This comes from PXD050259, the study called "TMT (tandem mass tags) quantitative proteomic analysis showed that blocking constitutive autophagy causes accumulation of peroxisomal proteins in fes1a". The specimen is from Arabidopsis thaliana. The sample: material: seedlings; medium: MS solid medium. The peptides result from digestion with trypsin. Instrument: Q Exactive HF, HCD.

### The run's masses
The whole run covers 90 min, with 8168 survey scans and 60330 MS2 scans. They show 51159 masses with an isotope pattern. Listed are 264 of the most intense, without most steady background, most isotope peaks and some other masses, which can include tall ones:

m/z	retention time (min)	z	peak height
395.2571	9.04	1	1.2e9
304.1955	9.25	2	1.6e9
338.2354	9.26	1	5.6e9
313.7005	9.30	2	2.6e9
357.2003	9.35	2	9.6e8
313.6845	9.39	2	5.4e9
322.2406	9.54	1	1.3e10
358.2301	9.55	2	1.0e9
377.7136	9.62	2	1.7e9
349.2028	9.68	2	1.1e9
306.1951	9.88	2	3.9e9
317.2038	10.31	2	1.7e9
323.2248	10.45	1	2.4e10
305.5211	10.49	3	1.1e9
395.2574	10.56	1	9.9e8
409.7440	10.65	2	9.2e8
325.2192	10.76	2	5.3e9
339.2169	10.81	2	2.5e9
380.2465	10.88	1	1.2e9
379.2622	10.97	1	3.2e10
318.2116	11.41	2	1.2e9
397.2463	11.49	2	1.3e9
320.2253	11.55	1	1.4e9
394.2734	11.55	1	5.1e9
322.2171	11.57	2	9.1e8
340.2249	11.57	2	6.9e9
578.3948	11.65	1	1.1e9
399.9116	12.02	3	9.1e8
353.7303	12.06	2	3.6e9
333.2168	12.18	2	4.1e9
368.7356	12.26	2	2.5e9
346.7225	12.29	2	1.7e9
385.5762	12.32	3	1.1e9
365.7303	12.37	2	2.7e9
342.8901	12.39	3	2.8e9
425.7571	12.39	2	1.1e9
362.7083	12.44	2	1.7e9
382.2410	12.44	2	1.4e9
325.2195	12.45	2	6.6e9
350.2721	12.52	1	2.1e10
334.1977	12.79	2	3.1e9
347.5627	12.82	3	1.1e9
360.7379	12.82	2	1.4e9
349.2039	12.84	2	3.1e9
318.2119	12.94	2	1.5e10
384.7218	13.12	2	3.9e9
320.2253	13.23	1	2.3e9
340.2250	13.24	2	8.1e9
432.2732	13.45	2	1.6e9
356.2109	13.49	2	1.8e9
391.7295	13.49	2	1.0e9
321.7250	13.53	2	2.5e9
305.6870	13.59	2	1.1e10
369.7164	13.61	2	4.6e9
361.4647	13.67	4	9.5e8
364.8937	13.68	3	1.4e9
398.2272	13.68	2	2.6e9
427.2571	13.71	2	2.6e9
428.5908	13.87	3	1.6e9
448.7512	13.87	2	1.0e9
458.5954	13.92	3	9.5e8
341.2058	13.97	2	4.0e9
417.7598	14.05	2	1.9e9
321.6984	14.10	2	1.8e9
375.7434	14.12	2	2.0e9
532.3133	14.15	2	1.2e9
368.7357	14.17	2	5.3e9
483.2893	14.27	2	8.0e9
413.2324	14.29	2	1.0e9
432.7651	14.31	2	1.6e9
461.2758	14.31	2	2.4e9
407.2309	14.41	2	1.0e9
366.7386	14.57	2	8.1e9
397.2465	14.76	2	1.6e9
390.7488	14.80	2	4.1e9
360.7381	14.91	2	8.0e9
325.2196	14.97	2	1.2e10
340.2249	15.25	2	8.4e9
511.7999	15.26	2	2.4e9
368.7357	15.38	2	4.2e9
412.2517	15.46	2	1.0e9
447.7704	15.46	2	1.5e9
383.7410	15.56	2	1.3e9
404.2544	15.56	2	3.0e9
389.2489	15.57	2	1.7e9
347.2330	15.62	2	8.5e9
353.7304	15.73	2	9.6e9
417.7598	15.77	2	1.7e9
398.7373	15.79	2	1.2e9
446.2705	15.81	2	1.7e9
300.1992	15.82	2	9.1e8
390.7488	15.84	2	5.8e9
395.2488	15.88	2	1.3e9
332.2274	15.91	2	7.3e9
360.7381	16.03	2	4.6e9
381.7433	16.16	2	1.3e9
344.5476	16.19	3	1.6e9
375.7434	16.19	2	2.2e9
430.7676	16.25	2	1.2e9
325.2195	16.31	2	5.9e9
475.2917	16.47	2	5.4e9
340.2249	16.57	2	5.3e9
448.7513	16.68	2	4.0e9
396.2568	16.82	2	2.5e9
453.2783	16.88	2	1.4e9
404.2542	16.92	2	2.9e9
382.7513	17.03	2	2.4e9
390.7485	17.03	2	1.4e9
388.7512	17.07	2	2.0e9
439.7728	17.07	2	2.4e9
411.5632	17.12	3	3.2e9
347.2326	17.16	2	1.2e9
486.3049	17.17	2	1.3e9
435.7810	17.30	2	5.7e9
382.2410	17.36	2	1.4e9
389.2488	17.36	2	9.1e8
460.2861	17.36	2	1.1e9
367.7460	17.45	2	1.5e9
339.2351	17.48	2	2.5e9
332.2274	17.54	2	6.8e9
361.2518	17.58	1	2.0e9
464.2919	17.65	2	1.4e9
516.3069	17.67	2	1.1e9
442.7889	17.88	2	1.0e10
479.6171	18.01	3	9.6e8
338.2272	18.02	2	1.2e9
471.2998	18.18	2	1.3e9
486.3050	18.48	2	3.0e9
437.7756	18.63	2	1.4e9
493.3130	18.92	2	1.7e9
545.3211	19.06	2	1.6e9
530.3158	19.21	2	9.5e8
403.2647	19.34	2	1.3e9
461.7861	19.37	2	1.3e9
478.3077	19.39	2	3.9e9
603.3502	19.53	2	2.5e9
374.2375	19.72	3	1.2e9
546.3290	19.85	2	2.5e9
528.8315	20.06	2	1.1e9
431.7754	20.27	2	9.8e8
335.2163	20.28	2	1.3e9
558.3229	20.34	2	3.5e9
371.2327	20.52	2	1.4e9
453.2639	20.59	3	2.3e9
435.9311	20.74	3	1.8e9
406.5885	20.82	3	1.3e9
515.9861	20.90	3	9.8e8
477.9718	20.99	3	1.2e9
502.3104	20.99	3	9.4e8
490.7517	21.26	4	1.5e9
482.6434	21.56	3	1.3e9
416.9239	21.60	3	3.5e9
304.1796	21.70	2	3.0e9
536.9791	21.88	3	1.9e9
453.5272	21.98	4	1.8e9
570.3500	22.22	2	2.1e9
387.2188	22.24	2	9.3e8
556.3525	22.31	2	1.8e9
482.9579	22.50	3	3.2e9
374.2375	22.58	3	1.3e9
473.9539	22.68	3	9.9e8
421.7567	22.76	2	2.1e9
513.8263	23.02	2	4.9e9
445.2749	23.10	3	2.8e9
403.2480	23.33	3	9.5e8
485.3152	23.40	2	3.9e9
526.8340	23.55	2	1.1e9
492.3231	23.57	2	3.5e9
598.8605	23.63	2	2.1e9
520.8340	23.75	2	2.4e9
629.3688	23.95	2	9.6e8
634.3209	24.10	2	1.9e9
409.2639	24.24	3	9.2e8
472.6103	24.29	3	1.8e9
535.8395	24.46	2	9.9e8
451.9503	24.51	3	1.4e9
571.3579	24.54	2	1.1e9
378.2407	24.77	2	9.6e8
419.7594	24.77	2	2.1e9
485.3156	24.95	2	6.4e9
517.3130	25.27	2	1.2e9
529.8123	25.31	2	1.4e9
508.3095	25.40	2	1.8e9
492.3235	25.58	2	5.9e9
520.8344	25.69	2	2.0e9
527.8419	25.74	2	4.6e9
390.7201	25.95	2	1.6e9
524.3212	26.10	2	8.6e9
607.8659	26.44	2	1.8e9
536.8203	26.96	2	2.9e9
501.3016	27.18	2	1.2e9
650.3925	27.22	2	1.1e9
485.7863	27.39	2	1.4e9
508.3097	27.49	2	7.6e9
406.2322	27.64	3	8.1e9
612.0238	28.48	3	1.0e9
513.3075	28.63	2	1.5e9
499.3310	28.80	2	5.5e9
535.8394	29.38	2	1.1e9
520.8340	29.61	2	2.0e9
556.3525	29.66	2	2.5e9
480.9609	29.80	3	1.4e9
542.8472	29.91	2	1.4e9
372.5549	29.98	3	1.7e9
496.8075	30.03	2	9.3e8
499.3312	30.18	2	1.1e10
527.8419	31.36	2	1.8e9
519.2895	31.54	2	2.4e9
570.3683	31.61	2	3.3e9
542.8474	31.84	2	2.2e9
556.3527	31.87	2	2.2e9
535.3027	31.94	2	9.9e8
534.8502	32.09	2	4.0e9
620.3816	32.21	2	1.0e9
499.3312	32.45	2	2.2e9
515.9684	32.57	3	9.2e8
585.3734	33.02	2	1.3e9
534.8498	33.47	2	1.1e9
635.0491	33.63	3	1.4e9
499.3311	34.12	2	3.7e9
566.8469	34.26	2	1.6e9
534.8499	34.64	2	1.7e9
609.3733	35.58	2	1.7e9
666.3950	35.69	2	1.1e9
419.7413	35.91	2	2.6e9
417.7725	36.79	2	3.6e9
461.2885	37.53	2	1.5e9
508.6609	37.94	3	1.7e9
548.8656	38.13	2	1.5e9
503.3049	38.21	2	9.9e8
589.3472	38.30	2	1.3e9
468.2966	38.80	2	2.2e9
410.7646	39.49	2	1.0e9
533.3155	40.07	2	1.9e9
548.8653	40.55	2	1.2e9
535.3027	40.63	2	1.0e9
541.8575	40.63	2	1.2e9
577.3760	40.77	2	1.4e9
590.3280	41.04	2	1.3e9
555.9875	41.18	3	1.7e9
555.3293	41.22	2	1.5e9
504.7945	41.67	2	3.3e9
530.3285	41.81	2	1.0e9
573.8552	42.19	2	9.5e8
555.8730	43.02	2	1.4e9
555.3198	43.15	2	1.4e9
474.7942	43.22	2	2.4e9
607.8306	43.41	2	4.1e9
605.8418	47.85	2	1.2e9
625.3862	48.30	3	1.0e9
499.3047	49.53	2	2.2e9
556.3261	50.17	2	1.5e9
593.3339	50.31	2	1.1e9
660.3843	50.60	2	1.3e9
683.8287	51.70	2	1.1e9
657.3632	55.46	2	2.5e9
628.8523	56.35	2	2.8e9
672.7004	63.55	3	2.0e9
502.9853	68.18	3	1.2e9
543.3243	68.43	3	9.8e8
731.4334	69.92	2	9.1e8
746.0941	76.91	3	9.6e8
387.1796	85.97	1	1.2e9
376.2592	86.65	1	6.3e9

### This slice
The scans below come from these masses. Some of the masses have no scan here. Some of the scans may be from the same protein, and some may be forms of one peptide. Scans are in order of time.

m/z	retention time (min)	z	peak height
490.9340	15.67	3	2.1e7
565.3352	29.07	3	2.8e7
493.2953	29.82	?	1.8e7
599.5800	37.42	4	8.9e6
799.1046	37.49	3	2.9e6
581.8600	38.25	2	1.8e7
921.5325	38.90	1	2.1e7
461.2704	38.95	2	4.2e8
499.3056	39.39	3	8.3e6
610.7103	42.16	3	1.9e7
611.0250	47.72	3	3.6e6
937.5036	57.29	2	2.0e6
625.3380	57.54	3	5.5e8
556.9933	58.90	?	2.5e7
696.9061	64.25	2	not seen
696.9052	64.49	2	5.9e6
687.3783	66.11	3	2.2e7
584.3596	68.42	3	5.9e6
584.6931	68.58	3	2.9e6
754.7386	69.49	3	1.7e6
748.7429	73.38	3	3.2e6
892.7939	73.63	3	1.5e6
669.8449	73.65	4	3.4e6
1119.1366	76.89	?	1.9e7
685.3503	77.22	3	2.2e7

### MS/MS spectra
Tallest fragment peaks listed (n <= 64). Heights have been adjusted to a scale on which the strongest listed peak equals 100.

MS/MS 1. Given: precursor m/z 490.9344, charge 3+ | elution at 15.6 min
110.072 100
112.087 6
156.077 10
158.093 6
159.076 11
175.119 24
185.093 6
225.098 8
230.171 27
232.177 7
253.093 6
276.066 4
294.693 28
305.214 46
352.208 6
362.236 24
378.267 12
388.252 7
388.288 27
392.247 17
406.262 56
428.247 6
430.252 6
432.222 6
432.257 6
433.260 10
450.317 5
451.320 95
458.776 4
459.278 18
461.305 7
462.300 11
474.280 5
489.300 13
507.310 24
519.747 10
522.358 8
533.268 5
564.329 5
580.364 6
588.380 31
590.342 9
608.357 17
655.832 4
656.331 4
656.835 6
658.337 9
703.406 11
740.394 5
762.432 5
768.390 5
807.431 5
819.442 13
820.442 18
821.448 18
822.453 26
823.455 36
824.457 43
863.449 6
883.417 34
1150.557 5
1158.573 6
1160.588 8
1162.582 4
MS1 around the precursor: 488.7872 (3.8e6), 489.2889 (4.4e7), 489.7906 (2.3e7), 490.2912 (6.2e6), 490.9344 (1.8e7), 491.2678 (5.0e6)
Likeliest peptide: [TMTpro]-TTTC[Carbamidomethyl]DHK[TMTpro] (0.99)
Source protein: HSR201 like protein (At4g15390, Q0WLD8)
Fragment matches: H immonium 110.072 | y(1) 451.320 | b(1) 406.262 | cleaved tag 305.214 | b(5) 883.417 | y(2) 588.380 | y(2)(2+) 294.693 | b(2) 507.310 | b(3) 608.357 | b(2)-H2O 489.300 | a(1) 378.267 | y(3) 703.406 | b(3)-H2O 590.342 | internal DH-CO 225.098 | y(3)(2+) 352.208 | a(3) 580.364 | y(4)(2+) 432.222 | internal DH 253.093 | b(4) 768.390 | a(4) 740.394 | y(6)(2+) 533.268 | internal C[Carbamidomethyl]D 276.066

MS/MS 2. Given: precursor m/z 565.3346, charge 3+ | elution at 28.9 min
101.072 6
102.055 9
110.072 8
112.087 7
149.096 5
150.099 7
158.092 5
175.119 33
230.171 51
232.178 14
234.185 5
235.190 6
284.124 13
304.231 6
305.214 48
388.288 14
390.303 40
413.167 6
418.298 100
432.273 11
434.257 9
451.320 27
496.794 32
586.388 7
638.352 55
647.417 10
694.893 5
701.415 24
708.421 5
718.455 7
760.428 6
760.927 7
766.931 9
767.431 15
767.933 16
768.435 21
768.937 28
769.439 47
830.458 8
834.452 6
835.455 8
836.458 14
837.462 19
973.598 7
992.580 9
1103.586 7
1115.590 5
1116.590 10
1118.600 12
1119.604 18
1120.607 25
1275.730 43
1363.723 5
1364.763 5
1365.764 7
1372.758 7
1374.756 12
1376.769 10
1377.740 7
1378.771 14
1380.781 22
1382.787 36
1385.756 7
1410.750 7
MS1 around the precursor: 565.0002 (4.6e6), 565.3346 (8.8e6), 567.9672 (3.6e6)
Likeliest peptide: [TMTpro]-LPADEQAGK[TMTpro]R via the M+1 peak (0.98)
Source protein: HSR201 like protein (At4g15390, Q0WLD8)
Fragment matches: b(1) 418.298 | y(9)(2+) 638.352 | cleaved tag 305.214 | a(1) 390.303 | y(1) 175.119 | y(6)(2+) 496.794 | b(4) 701.415 | internal PAD 284.124 | y(5)(2+) 432.273 | y(3)-NH3 647.417 | E immonium 102.055 | y(6) 992.580 | b(5) 830.458 | y(4)-NH3 718.455 | b(3) 586.388 | R-NH3 immonium 112.087 | internal PADE 413.167 | Q immonium 101.072 | y(1)-NH3 158.092

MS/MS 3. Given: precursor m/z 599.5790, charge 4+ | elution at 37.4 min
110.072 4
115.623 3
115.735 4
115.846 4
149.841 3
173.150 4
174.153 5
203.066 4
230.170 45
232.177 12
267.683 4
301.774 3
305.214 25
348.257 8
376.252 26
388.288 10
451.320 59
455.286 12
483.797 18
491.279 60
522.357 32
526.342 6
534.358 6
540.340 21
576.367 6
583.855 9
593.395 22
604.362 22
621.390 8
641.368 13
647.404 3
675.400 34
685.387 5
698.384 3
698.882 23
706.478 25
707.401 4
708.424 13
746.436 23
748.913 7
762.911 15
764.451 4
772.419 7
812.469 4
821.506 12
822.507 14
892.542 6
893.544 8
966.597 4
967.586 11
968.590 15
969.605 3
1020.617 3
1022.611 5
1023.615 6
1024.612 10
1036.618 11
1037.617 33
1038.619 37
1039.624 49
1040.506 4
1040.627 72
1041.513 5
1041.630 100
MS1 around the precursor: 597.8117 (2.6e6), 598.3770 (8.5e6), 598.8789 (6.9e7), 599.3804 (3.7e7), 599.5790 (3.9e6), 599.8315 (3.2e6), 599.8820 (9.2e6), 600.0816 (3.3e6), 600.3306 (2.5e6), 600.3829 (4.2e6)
Likeliest peptide: [TMTpro]-GK[TMTpro]DGLSDDQVSSM[Oxidation]K[TMTpro] (0.99)
Source protein: Probable calcium-binding protein CML13 (CML13, Q94AZ4)
Fragment matches: y(1) 451.320 | cleaved tag 305.214 | b(8)(2+) 698.882 | b(5)(2+) 540.340 | b(4)(2+) 483.797 | b(9)(2+) 762.911 | b(7)(2+) 641.368 | y(4)-CH4SO 708.424 | b(3)(2+) 455.286 | b(6)(2+) 583.855 | y(3)-CH4SO 621.390 | y(4) 772.419 | y(2)-CH4SO 534.358 | b(3)-NH3 892.542 | y(3) 685.387

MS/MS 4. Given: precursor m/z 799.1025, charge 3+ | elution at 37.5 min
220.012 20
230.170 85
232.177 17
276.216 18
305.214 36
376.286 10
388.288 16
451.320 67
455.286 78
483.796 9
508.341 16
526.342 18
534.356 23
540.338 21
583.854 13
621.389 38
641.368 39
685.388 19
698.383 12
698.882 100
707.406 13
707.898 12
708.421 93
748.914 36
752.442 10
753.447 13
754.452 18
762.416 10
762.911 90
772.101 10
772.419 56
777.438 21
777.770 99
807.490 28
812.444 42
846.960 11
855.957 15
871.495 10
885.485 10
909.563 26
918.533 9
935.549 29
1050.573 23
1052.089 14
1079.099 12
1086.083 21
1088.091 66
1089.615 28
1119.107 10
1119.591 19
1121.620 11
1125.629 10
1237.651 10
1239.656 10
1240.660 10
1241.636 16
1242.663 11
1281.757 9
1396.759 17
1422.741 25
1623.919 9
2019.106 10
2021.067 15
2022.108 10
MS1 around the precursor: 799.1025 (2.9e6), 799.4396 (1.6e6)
The same neutral mass as scan 3, at another charge and at about the same time. The peaks in common include that scan's b(5)(2+), b(6)(2+), b(7)(2+), b(8)(2+), b(9)(2+), y(1), y(3) and y(4).
Likeliest peptide: [TMTpro]-GK[TMTpro]DGLSDDQVSSM[Oxidation]K[TMTpro] (0.99)
Source protein: Probable calcium-binding protein CML13 (CML13, Q94AZ4)
Fragment matches: b(8)(2+) 698.882 | p-CH4SO(3+) 777.770 | y(4)-CH4SO 708.421 | b(9)(2+) 762.911 | b(3)(2+) 455.286 | y(1) 451.320 | y(4) 772.419 | b(10)(2+) 812.444 | b(7)(2+) 641.368 | y(3)-CH4SO 621.389 | cleaved tag 305.214 | y(6)-CH4SO 935.549 | y(5)-CH4SO 807.490 | b(3) 909.563 | y(11)-CH4SO 1422.741 | y(7)-CH4SO 1050.573 | y(2)-CH4SO 534.356 | b(5)(2+) 540.338 | y(3) 685.388 | b(8) 1396.759 | b(11)(2+) 855.957 | b(6)(2+) 583.854 | b(11)-H2O(2+) 846.960 | y(5) 871.495 | b(4)(2+) 483.796

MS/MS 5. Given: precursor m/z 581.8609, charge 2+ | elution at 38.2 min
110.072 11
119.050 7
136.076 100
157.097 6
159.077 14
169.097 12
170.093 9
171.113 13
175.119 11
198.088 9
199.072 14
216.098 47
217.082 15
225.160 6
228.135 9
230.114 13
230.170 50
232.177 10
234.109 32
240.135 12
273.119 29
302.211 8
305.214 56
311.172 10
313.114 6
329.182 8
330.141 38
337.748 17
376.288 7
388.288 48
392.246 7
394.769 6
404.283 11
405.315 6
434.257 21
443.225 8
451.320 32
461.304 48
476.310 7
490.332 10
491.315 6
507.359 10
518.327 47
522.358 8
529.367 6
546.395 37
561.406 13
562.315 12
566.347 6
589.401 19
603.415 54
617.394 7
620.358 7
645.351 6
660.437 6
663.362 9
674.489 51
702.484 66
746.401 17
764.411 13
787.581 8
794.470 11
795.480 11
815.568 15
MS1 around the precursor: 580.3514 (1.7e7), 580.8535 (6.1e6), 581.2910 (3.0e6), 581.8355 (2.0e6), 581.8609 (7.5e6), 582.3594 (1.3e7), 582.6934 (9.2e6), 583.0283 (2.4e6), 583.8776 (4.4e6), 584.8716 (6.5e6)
Likeliest peptide: LK[TMTpro]GVLGGTN (0.99)
Source protein: Germin-like protein subfamily 3 member 3 (GER3, P94072)
Fragment matches: b(4) 702.484 | cleaved tag 305.214 | b(3) 603.415 | a(4) 674.489 | y(2)-H2O 216.098 | y(4)-H2O 330.141 | b(2) 546.395 | y(2) 234.109 | y(3)-H2O 273.119 | internal K[TMTpro]GV 589.401 | y(2)-NH3 217.082 | b(5) 815.568 | internal LGG 228.135 | y(5)-H2O 443.225 | internal LGGT 329.182 | b(2)-NH3 529.367

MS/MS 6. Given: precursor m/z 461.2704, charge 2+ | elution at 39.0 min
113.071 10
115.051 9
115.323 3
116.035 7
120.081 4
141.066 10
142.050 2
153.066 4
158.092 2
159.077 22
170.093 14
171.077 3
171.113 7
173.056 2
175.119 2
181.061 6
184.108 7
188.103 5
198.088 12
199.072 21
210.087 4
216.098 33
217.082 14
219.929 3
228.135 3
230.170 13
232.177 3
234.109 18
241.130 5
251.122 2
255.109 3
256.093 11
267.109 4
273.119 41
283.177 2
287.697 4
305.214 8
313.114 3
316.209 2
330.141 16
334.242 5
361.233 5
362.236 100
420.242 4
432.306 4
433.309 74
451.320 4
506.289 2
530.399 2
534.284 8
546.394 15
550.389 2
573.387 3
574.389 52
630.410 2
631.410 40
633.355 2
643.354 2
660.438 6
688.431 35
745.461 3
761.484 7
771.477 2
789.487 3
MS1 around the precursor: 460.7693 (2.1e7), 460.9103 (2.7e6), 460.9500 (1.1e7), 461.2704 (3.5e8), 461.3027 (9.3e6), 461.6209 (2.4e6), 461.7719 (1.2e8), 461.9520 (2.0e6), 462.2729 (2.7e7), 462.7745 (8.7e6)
Compared with scan 5, this peptide measures about 241.18 Da lighter. Recurring here: that scan's y(2). Shifted by that mass: that scan's b(3) to 362.236 (b(1) here), b(5) to 574.389 (b(3) here).
Likeliest peptide: [TMTpro]-GVLGGTN (0.95)
Source protein: Germin-like protein subfamily 3 member 3 (GER3, P94072)
Fragment matches: b(1) 362.236 | a(2) 433.309 | b(3) 574.389 | y(3)-H2O 273.119 | b(4) 631.410 | b(5) 688.431 | y(2)-H2O 216.098 | internal GT 159.077 | y(2) 234.109 | y(4)-H2O 330.141 | a(3) 546.394 | y(2)-NH3 217.082 | internal GT-H2O 141.066 | y(1)-H2O 115.051 | cleaved tag 305.214 | a(6) 761.484 | y(1)-NH3 116.035 | internal LG 171.113 | a(5) 660.438 | a(1) 334.242 | internal LGG 228.135 | b(6) 789.487

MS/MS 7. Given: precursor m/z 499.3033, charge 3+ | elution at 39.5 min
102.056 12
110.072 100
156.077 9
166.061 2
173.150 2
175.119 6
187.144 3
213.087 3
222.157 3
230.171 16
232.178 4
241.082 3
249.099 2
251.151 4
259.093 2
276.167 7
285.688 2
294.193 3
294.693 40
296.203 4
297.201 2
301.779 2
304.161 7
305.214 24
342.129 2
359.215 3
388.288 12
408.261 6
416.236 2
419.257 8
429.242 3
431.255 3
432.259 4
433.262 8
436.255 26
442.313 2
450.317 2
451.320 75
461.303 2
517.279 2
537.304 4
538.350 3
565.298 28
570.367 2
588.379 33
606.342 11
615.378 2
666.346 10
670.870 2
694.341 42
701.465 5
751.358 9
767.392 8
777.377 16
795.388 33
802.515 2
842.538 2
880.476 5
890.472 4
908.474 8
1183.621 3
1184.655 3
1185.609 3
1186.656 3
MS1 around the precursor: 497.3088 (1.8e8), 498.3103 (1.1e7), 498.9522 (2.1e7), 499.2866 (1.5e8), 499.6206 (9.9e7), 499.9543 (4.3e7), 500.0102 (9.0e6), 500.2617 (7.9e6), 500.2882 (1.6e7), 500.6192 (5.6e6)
Likeliest peptide: no confident match

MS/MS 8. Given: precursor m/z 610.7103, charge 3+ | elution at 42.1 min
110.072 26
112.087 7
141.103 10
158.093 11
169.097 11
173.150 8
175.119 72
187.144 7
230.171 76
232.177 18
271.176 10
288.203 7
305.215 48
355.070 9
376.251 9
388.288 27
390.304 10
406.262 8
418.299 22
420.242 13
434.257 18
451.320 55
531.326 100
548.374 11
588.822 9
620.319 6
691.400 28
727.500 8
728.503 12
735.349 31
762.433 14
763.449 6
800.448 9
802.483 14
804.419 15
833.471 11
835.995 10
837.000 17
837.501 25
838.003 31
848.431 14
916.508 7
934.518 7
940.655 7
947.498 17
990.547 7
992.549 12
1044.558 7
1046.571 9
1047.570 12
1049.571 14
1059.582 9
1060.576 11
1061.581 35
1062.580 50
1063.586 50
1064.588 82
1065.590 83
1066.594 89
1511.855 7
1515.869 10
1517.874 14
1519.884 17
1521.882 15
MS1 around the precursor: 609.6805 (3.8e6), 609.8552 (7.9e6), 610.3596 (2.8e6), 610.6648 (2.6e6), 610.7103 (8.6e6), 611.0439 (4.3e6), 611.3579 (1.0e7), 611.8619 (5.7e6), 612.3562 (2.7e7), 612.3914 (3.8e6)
Likeliest peptide: [TMTpro]-EGEDLVK[TMTpro]K[TMTpro] (0.90)
Source protein: Phototropin-1 (PHOT1, O48963)
Fragment matches: y(1) 451.320 | cleaved tag 305.215 | b(4) 735.349 | b(1) 434.257 | b(6) 947.498 | b(5) 848.431 | a(1) 406.262 | b(3) 620.319
Probably mixed in: [TMTpro]-LSADAATIR (2+), giving y(1) 175.119 | y(2) 288.203 | y(5) 531.326 | b(5) 762.433 | y(8) 804.419 | b(6) 833.471 | b(7) 934.518

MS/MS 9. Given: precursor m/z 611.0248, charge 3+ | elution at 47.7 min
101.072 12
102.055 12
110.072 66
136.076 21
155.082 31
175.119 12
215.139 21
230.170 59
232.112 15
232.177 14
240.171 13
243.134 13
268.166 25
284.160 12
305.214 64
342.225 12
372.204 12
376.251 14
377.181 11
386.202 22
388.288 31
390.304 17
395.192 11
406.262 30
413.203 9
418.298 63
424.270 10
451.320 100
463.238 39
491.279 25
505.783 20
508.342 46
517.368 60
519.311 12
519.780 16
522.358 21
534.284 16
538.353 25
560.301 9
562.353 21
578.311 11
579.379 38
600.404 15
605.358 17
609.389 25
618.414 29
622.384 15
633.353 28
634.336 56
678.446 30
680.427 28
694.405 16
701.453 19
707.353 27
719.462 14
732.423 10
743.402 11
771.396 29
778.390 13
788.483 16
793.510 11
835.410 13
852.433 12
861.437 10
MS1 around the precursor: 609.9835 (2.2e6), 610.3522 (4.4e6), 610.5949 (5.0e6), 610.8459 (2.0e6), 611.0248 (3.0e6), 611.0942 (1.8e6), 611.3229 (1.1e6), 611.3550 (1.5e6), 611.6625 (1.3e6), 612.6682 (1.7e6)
Likeliest peptide: [TMTpro]-VDDHPGLLAASK[TMTpro] (0.99)
Source protein: Photolyase/cryptochrome alpha/beta domain-containing protein (C24_LOCUS19173, A0A5S9XVP4)
Fragment matches: y(1) 451.320 | H immonium 110.072 | cleaved tag 305.214 | b(3) 634.336 | b(6)(2+) 463.238 | b(4) 771.396 | y(4) 680.427 | internal PGL 268.166 | y(2) 538.353 | y(3) 609.389 | b(4)(2+) 386.202 | b(7)(2+) 519.780 | b(2) 519.311 | a(4) 743.402 | y(5) 793.510

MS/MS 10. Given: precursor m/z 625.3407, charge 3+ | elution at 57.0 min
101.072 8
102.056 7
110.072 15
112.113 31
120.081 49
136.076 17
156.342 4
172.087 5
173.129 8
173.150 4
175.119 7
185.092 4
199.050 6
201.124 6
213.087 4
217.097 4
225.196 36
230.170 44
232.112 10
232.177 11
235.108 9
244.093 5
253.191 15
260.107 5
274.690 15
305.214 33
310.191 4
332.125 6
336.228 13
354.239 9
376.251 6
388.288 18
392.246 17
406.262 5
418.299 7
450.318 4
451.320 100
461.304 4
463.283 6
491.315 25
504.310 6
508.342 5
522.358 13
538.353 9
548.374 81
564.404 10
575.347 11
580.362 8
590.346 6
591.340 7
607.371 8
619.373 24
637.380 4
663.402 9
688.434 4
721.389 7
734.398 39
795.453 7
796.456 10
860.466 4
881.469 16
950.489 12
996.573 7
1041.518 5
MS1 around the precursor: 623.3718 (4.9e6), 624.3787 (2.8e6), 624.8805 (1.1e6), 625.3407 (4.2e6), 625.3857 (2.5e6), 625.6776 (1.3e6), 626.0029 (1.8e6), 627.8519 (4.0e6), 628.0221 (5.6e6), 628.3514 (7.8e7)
Likeliest peptide: [TMTpro]-SVQDFC[Carbamidomethyl]VADPK[TMTpro] (0.99)
Source protein: Germin-like protein subfamily 3 member 3 (GER3, P94072)
Fragment matches: y(1) 451.320 | y(2) 548.374 | F immonium 120.081 | b(4) 734.398 | cleaved tag 305.214 | b(2) 491.315 | b(3) 619.373 | b(1) 392.246 | b(5) 881.469 | y(2)(2+) 274.690 | internal C[Carbamidomethyl]V-CO 232.112 | y(3) 663.402 | Q immonium 101.072 | internal QD 244.093 | internal C[Carbamidomethyl]V 260.107 | internal DP 213.087 | internal DP-CO 185.092

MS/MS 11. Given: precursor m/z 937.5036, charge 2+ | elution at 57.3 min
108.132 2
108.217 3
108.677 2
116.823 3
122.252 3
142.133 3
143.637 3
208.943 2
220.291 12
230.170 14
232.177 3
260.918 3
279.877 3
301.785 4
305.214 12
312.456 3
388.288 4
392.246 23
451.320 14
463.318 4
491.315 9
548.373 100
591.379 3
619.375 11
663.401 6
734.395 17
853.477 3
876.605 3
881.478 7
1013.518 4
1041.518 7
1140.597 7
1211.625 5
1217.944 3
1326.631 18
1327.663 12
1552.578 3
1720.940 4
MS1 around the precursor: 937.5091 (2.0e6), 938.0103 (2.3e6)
The same neutral mass as scan 10, in a different charge state and at about the same time. Shared peaks include that scan's b(1), b(2), b(3), b(4), b(5), y(1), y(2) and y(3).
Likeliest peptide: [TMTpro]-SVQDFC[Carbamidomethyl]VADPK[TMTpro] (0.99)
Source protein: Germin-like protein subfamily 3 member 3 (GER3, P94072)
Fragment matches: y(2) 548.373 | b(1) 392.246 | b(9) 1326.631 | b(4) 734.395 | y(1) 451.320 | cleaved tag 305.214 | b(3) 619.375 | b(2) 491.315 | y(7) 1140.597 | b(5) 881.478 | y(3) 663.401 | a(2) 463.318 | a(5) 853.477 | a(3) 591.379

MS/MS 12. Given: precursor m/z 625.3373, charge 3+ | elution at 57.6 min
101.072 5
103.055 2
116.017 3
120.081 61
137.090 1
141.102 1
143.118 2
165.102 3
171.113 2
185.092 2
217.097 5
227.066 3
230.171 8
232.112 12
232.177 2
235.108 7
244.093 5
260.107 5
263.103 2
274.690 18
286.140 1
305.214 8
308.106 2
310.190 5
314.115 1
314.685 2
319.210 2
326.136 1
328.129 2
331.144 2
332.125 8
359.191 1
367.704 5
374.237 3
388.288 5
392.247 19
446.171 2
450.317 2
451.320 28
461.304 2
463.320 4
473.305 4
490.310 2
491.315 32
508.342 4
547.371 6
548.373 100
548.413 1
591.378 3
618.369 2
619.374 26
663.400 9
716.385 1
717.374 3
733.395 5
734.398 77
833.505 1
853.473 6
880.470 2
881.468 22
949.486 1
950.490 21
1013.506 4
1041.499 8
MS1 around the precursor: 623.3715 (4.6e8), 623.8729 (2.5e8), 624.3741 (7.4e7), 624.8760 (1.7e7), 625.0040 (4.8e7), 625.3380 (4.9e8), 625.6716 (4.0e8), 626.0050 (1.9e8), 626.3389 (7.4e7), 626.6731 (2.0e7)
The same neutral mass as scan 11, at another charge and at about the same time. The peaks in common include scan 11's b(1), b(2), b(3), b(4), b(5), y(1), y(2) and y(3).
Likeliest peptide: [TMTpro]-SVQDFC[Carbamidomethyl]VADPK[TMTpro] (0.99)
Source protein: Germin-like protein subfamily 3 member 3 (GER3, P94072)
Fragment matches: y(2) 548.373 | b(4) 734.398 | F immonium 120.081 | b(2) 491.315 | y(1) 451.320 | b(3) 619.374 | b(5) 881.468 | b(1) 392.247 | y(2)(2+) 274.690 | internal C[Carbamidomethyl]V-CO 232.112 | y(3) 663.400 | cleaved tag 305.214 | b(6) 1041.499 | internal DF-CO 235.108 | a(5) 853.473 | internal QD 244.093 | internal C[Carbamidomethyl]V 260.107 | Q immonium 101.072 | a(2) 463.320 | b(2)-H2O 473.305 | a(6) 1013.506 | b(4)-NH3 717.374 | a(3) 591.378 | internal VA 171.113 | internal FC[Carbamidomethyl] 308.106 | internal DF 263.103 | internal VA-CO 143.118 | internal C[Carbamidomethyl]VAD 446.171 | internal C[Carbamidomethyl]VA 331.144 | internal VAD 286.140 | b(4)-H2O 716.385 | y(5) 833.505

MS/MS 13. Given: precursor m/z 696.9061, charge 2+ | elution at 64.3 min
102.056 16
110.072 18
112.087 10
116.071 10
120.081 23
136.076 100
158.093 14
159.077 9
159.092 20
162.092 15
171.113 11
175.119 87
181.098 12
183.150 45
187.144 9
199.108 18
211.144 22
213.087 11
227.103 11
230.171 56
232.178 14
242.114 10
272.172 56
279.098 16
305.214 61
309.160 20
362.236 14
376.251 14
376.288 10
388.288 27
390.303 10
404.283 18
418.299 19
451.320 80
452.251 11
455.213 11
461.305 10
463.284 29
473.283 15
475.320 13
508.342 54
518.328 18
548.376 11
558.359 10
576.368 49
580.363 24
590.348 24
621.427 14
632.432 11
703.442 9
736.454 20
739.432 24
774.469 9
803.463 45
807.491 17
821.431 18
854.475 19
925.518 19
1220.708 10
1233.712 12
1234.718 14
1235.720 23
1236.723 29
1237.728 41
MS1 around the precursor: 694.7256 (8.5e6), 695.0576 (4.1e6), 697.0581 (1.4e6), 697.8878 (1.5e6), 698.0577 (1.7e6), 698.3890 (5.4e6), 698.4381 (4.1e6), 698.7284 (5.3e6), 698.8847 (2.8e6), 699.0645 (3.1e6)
Likeliest peptide: [TMTpro]-GIDLATTLER (0.90)
Source protein: Phototropin-1 (PHOT1, O48963) (or a close relative)
Fragment matches: y(1) 175.119 | cleaved tag 305.214 | y(7) 803.463 | b(3) 590.348 | E immonium 102.056 | b(1) 362.236 | y(1)-NH3 158.093 | b(2) 475.320 | R-NH3 immonium 112.087 | b(5) 774.469

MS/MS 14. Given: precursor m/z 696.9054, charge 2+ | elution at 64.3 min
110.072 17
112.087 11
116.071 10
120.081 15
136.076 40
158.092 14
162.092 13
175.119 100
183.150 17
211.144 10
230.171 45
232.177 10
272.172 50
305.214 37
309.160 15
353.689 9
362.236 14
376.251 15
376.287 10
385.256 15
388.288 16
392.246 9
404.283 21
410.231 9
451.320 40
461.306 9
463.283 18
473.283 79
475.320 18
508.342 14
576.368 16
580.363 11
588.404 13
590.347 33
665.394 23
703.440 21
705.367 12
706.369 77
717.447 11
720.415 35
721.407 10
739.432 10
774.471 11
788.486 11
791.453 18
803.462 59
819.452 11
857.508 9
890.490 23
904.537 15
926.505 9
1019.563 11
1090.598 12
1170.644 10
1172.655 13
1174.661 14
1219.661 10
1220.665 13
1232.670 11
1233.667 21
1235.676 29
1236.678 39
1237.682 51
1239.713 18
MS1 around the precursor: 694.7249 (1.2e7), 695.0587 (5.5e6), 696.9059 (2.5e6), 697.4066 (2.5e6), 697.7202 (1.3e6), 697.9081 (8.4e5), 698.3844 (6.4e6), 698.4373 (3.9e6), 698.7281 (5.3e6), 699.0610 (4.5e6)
The same precursor as scan 13 and at about the same time. Recurring here: scan 13's b(1), b(2), b(3), b(5), y(1) and y(7).
Likeliest peptide: [TMTpro]-GIDLATTLER (0.99)
Source protein: Phototropin-1 (PHOT1, O48963) (or a close relative)
Fragment matches: y(1) 175.119 | y(7) 803.462 | cleaved tag 305.214 | b(3) 590.347 | b(2) 475.320 | b(1) 362.236 | y(1)-NH3 158.092 | b(5) 774.471 | R-NH3 immonium 112.087 | b(6)-H2O 857.508

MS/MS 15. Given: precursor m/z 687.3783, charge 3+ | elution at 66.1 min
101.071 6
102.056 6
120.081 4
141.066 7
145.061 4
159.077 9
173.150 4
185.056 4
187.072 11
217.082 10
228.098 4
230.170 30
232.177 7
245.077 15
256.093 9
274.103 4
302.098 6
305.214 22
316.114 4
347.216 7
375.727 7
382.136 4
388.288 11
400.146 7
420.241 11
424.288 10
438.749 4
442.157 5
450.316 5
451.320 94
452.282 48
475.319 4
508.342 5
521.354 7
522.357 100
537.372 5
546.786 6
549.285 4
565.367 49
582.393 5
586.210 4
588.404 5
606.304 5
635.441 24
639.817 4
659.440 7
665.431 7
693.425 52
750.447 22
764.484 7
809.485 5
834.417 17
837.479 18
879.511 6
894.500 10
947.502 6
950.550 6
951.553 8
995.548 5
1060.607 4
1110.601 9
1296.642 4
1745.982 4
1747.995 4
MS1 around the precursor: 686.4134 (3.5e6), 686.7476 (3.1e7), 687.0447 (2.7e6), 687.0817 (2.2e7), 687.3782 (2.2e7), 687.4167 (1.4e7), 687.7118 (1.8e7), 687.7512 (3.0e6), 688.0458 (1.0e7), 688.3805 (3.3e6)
Likeliest peptide: [TMTpro]-FLQGSGTDADELAK[TMTpro] (0.99)
Source protein: Phototropin-1 (PHOT1, O48963)
Fragment matches: y(2) 522.357 | y(1) 451.320 | b(3) 693.425 | b(2) 565.367 | b(1) 452.282 | y(3) 635.441 | b(4) 750.447 | cleaved tag 305.214 | b(5) 837.479 | internal DE 245.077 | internal DA 187.072 | a(1) 424.288 | internal TD 217.082 | b(6) 894.500 | internal GTD-H2O 256.093 | internal GT 159.077 | a(3) 665.431 | internal GT-H2O 141.066 | y(4) 764.484 | y(6) 950.550 | E immonium 102.056 | y(5) 879.511 | internal DAD 302.098 | Q immonium 101.071 | a(5) 809.485 | b(7) 995.548 | a(2) 537.372 | b(10) 1296.642 | F immonium 120.081 | internal ADE 316.114 | internal GTD 274.103 | internal GS 145.061

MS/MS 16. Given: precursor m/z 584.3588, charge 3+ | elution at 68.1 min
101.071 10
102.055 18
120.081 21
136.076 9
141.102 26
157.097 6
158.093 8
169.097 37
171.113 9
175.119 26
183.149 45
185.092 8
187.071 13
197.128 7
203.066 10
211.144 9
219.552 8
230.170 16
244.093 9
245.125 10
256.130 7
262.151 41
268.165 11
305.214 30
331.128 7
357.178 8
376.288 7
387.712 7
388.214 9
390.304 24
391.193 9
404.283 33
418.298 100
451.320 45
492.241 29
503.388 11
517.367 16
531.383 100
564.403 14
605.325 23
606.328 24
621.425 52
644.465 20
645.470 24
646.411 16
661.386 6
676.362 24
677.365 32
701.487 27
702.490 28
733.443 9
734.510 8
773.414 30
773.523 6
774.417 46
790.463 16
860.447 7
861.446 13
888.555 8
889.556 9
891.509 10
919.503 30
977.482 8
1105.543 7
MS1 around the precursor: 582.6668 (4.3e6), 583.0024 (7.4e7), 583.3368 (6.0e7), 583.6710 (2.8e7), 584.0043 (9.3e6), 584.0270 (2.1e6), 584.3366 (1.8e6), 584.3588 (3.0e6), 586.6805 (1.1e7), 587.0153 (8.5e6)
Likeliest peptide: [TMTpro]-VLESGEPIGLK[TMTpro] via the M+1 peak (0.99)
Source protein: Phototropin-1 (PHOT1, O48963)
Fragment matches: y(3) 621.425 | y(1) 451.320 | b(1) 404.283 | b(6) 919.503 | cleaved tag 305.214 | E immonium 102.055 | b(2) 517.367 | b(5) 790.463 | b(3) 646.411 | y(2) 564.403 | a(6) 891.509 | b(4) 733.443 | y(4) 734.510 | a(1) 376.288

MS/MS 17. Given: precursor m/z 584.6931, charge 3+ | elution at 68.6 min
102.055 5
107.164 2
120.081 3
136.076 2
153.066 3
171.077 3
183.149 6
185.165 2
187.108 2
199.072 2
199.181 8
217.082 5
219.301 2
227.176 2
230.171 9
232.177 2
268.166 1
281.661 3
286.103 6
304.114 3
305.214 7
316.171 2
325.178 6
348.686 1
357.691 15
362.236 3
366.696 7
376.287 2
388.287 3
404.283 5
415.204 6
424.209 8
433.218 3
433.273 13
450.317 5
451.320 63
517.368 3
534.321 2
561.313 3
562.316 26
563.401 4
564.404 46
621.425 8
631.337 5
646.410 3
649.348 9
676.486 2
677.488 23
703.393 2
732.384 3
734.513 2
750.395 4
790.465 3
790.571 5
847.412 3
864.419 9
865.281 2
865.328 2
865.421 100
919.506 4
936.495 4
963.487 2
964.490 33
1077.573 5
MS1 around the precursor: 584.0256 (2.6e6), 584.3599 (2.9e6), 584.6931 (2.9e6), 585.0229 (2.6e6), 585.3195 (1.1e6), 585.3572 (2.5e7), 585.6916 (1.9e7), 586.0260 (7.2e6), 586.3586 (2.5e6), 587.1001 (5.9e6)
Likeliest peptide: [TMTpro]-VLESGEPIGLK[TMTpro] via the M+2 peak (0.99)
Source protein: Phototropin-1 (PHOT1, O48963)
Fragment matches: y(1) 451.320 | y(2) 564.404 | y(3) 621.425 | cleaved tag 305.214 | E immonium 102.055 | b(1) 404.283 | b(6) 919.506 | b(2) 517.368 | b(3) 646.410 | b(5) 790.465 | y(4) 734.513 | a(1) 376.287 | internal PIG 268.166

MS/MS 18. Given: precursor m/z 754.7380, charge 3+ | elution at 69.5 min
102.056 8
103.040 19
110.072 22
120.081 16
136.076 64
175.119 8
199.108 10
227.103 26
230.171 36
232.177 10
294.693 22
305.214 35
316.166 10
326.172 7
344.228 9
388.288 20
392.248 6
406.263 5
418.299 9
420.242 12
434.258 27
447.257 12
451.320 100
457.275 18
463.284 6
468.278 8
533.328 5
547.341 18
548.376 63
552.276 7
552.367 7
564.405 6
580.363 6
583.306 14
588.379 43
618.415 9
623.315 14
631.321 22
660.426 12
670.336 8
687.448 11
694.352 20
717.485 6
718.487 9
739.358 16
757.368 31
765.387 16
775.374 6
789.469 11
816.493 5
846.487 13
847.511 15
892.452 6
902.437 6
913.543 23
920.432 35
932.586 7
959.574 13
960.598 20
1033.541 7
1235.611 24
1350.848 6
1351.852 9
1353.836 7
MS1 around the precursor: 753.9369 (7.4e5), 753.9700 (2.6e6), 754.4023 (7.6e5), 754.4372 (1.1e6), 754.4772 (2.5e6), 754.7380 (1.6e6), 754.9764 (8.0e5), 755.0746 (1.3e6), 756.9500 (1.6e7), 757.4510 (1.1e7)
Likeliest peptide: [TMTpro]-YDSSYLSDLPEVHK[TMTpro] via the M+1 peak (0.99)
Source protein: Ubiquitin carboxyl-terminal hydrolase 9 (UBP9, Q93Y01) (or a close relative)
Fragment matches: y(1) 451.320 | Y immonium 136.076 | y(2) 588.379 | b(5) 920.432 | cleaved tag 305.214 | b(4) 757.368 | internal PE 227.103 | y(5) 913.543 | H immonium 110.072 | y(2)(2+) 294.693 | y(5)(2+) 457.275 | b(4)-H2O 739.358 | b(2) 583.306 | y(3) 687.448 | internal PE-CO 199.108 | y(3)(2+) 344.228 | E immonium 102.056 | b(1) 468.278 | b(3) 670.336 | internal DLP 326.172 | y(4) 816.493

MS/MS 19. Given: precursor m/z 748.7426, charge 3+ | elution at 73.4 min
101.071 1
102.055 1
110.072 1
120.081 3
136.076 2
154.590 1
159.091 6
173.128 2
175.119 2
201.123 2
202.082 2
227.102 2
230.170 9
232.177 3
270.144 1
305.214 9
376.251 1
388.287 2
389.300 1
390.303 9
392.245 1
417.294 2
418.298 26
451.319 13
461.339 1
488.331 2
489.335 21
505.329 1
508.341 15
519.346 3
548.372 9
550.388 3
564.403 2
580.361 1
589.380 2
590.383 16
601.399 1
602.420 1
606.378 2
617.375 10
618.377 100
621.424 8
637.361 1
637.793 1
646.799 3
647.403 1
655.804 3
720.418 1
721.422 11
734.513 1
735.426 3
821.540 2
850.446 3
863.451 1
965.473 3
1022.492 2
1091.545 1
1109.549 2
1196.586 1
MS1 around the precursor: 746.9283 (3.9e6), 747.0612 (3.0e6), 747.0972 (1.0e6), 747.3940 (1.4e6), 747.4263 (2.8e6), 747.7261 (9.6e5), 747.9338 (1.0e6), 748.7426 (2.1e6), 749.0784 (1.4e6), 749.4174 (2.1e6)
Likeliest peptide: [TMTpro]-ITSEDDGSNSLSILGK[TMTpro] (0.99)
Source protein: Ubiquitin carboxyl-terminal hydrolase 9 (UBP9, Q93Y01)
Fragment matches: b(1) 418.298 | y(2) 508.341 | y(1) 451.319 | cleaved tag 305.214 | a(1) 390.303 | y(3) 621.424 | b(6) 965.473 | b(5) 850.446 | b(2) 519.346 | b(4) 735.426 | b(7) 1022.492 | y(5) 821.540 | b(3) 606.378 | E immonium 102.055 | y(4) 734.513 | y(14)(2+) 863.451

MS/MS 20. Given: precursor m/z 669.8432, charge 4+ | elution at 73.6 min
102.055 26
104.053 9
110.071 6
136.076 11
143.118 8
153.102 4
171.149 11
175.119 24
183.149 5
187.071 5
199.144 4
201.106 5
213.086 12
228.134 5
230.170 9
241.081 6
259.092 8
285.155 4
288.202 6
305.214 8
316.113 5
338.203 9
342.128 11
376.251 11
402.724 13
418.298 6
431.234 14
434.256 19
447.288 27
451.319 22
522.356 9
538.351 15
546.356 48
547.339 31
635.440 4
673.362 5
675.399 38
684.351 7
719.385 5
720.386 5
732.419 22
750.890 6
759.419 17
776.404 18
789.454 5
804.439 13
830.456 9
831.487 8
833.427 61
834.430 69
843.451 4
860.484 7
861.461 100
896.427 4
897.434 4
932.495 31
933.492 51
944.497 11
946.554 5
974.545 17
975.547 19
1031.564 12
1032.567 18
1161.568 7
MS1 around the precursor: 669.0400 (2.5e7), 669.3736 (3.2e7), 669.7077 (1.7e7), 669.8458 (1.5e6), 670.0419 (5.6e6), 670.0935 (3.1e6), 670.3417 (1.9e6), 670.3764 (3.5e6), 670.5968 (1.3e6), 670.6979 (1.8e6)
Likeliest peptide: [TMTpro]-ELPDANMTPEDLWANHSK[TMTpro] (0.99)
Source protein: Phototropin-1 (PHOT1, O48963)
Fragment matches: b(2) 547.339 | E immonium 102.055 | y(1) 451.319 | b(1) 434.256 | b(4) 759.419 | y(2) 538.351 | internal PED 342.128 | b(6) 944.497 | M immonium 104.053 | b(5) 830.456 | cleaved tag 305.214 | y(5) 860.484 | H immonium 110.071 | y(10)(2+) 750.890 | y(4) 789.454

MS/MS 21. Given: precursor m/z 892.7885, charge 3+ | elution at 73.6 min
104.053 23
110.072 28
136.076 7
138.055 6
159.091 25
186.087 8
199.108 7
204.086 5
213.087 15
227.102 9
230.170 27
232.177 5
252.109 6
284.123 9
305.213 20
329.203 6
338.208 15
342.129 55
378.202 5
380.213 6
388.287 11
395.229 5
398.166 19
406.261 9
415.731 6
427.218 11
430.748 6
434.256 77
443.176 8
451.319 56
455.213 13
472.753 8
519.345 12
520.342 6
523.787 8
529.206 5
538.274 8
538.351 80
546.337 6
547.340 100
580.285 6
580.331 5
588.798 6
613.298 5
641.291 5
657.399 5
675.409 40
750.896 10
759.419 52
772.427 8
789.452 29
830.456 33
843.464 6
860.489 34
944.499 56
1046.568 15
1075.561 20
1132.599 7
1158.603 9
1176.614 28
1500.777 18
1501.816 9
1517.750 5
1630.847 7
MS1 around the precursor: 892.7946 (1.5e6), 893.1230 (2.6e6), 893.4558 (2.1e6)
Same neutral mass as scan 20, at another charge and at about the same time. The peaks in common include scan 20's b(4), b(5), b(6), y(1), y(2), y(4), y(5) and y(10)(2+).
Likeliest peptide: [TMTpro]-ELPDANMTPEDLWANHSK[TMTpro] (0.99)
Source protein: Phototropin-1 (PHOT1, O48963)
Fragment matches: b(2) 547.340 | y(2) 538.351 | b(1) 434.256 | b(6) 944.499 | y(1) 451.319 | internal PED 342.129 | b(4) 759.419 | y(3) 675.409 | y(5) 860.489 | b(5) 830.456 | y(4) 789.452 | H immonium 110.072 | W immonium 159.091 | M immonium 104.053 | cleaved tag 305.213 | internal PDAN 398.166 | y(10) 1500.777 | y(3)(2+) 338.208 | y(6) 1046.568 | internal PD 213.087 | internal PEDL 455.213 | a(2) 519.345 | y(10)(2+) 750.896 | internal PDA 284.123 | internal PE 227.102 | a(1) 406.261 | y(6)(2+) 523.787 | internal TPED 443.176 | y(4)-NH3 772.427 | internal AN 186.087 | internal TP 199.108 | y(5)(2+) 430.748 | y(3)-H2O(2+) 329.203 | internal NH 252.109 | y(5)-NH3 843.464 | y(2)-H2O 520.342 | y(4)(2+) 395.229 | y(3)-H2O 657.399 | y(7)(2+) 580.331 | internal PDANM 529.206 | internal PEDLW 641.291

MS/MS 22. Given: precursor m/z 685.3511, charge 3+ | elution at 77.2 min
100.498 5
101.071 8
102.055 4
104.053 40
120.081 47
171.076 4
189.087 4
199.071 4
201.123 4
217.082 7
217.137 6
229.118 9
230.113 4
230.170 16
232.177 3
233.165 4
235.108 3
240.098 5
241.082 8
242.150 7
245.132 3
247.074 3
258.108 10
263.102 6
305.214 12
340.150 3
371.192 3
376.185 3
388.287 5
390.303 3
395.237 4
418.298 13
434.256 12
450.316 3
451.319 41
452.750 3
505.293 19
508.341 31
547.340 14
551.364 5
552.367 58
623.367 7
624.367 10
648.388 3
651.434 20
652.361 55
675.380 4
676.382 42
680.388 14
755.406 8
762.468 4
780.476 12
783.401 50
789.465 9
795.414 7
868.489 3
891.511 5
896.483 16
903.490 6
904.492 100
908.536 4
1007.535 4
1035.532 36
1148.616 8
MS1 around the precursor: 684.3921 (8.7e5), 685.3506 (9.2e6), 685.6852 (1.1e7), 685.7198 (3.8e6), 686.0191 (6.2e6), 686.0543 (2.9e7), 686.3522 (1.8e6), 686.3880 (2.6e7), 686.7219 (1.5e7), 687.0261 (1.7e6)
Likeliest peptide: [TMTpro]-EAFMLFDTDGDGK[TMTpro] (0.99)
Source protein: Probable calcium-binding protein CML13 (CML13, Q94AZ4) (or a close relative)
Fragment matches: b(3) 652.361 | b(4) 783.401 | F immonium 120.081 | y(1) 451.319 | M immonium 104.053 | y(2) 508.341 | b(2) 505.293 | b(5) 896.483 | y(4) 680.388 | cleaved tag 305.214 | b(1) 434.256 | a(3) 624.367 | a(4) 755.406 | y(3) 623.367 | internal DT 217.082 | y(5) 795.414 | internal FD 263.102 | internal ML-CO 217.137 | internal DT-CO 189.087 | internal DT-H2O 199.071 | E immonium 102.055 | internal FD-CO 235.108 | internal ML 245.132 | internal LFD 376.185 | a(5) 868.489
Probably mixed in: [TMTpro]-LEEIDMLQEVTK[TMTpro] (3+), giving b(2) 547.340 | y(2) 552.367 | y(3) 651.434 | b(3) 676.382 | y(4) 780.476 | b(4) 789.465 | b(5) 904.492 | y(5) 908.536 | b(6) 1035.532 | b(7) 1148.616

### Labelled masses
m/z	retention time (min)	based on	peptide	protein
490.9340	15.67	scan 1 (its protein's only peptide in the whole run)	[TMTpro]-TTTC[Carbamidomethyl]DHK[TMTpro]	HSR201 like protein (Q0WLD8) (rests on one peptide)
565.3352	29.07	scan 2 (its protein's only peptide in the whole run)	[TMTpro]-LPADEQAGK[TMTpro]R via the M+1 peak	HSR201 like protein (Q0WLD8) (rests on one peptide)
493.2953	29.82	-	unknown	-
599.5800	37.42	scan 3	[TMTpro]-GK[TMTpro]DGLSDDQVSSM[Oxidation]K[TMTpro]	CML13
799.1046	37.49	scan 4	[TMTpro]-GK[TMTpro]DGLSDDQVSSM[Oxidation]K[TMTpro]	CML13
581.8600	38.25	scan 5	LK[TMTpro]GVLGGTN	GER3
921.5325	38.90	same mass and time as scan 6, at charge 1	[TMTpro]-GVLGGTN	GER3
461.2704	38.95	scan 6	[TMTpro]-GVLGGTN	GER3
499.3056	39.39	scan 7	unknown	-
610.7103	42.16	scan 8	[TMTpro]-EGEDLVK[TMTpro]K[TMTpro]	PHOT1
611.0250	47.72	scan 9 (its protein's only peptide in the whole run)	[TMTpro]-VDDHPGLLAASK[TMTpro]	Photolyase/cryptochrome alpha/beta domain-containing protein (A0A5S9XVP4) (rests on one peptide)
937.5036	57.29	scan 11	[TMTpro]-SVQDFC[Carbamidomethyl]VADPK[TMTpro]	GER3
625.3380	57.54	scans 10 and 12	[TMTpro]-SVQDFC[Carbamidomethyl]VADPK[TMTpro]	GER3
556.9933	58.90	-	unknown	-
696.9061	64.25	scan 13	[TMTpro]-GIDLATTLER	PHOT1 (or a close relative)
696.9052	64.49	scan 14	[TMTpro]-GIDLATTLER	PHOT1 (or a close relative)
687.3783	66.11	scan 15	[TMTpro]-FLQGSGTDADELAK[TMTpro]	PHOT1
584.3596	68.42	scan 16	[TMTpro]-VLESGEPIGLK[TMTpro] via the M+1 peak	PHOT1
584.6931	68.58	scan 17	[TMTpro]-VLESGEPIGLK[TMTpro] via the M+2 peak	PHOT1
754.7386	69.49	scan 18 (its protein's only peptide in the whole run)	[TMTpro]-YDSSYLSDLPEVHK[TMTpro] via the M+1 peak	UBP9 (or a close relative) (rests on one peptide)
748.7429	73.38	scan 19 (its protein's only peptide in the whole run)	[TMTpro]-ITSEDDGSNSLSILGK[TMTpro]	UBP9 (rests on one peptide)
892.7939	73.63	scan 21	[TMTpro]-ELPDANMTPEDLWANHSK[TMTpro]	PHOT1
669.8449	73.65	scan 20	[TMTpro]-ELPDANMTPEDLWANHSK[TMTpro]	PHOT1
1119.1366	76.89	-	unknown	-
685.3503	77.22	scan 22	[TMTpro]-EAFMLFDTDGDGK[TMTpro]	CML13 (or a close relative)

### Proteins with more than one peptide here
- Scans 1 and 2: 2 peptides of HSR201 like protein (At4g15390, Q0WLD8). These scans cover residues 220-229 and 279-285 of its 458 residues.
- Scans 3, 4 and 22: 2 peptides of Probable calcium-binding protein CML13 (CML13, Q94AZ4). These scans cover residues 2-28 of its 148 residues. 1 of the peptides could also come from a close relative.
- Scans 5, 6, 10, 11 and 12: 3 peptides of Germin-like protein subfamily 3 member 3 (GER3, P94072). These scans cover residues 21-31 and 203-211 of its 211 residues.
- Scans 8, 13, 14, 15, 16, 17, 20 and 21: 5 peptides of Phototropin-1 (PHOT1, O48963). These scans cover residues 236-249, 463-472, 596-603, 614-631 and 651-661 of its 996 residues. 1 of the peptides could also come from a close relative.
- Scans 18 and 19: 2 peptides of Ubiquitin carboxyl-terminal hydrolase 9 (UBP9, Q93Y01). These scans cover residues 281-296 and 721-734 of its 910 residues. 1 of the peptides could also come from a close relative.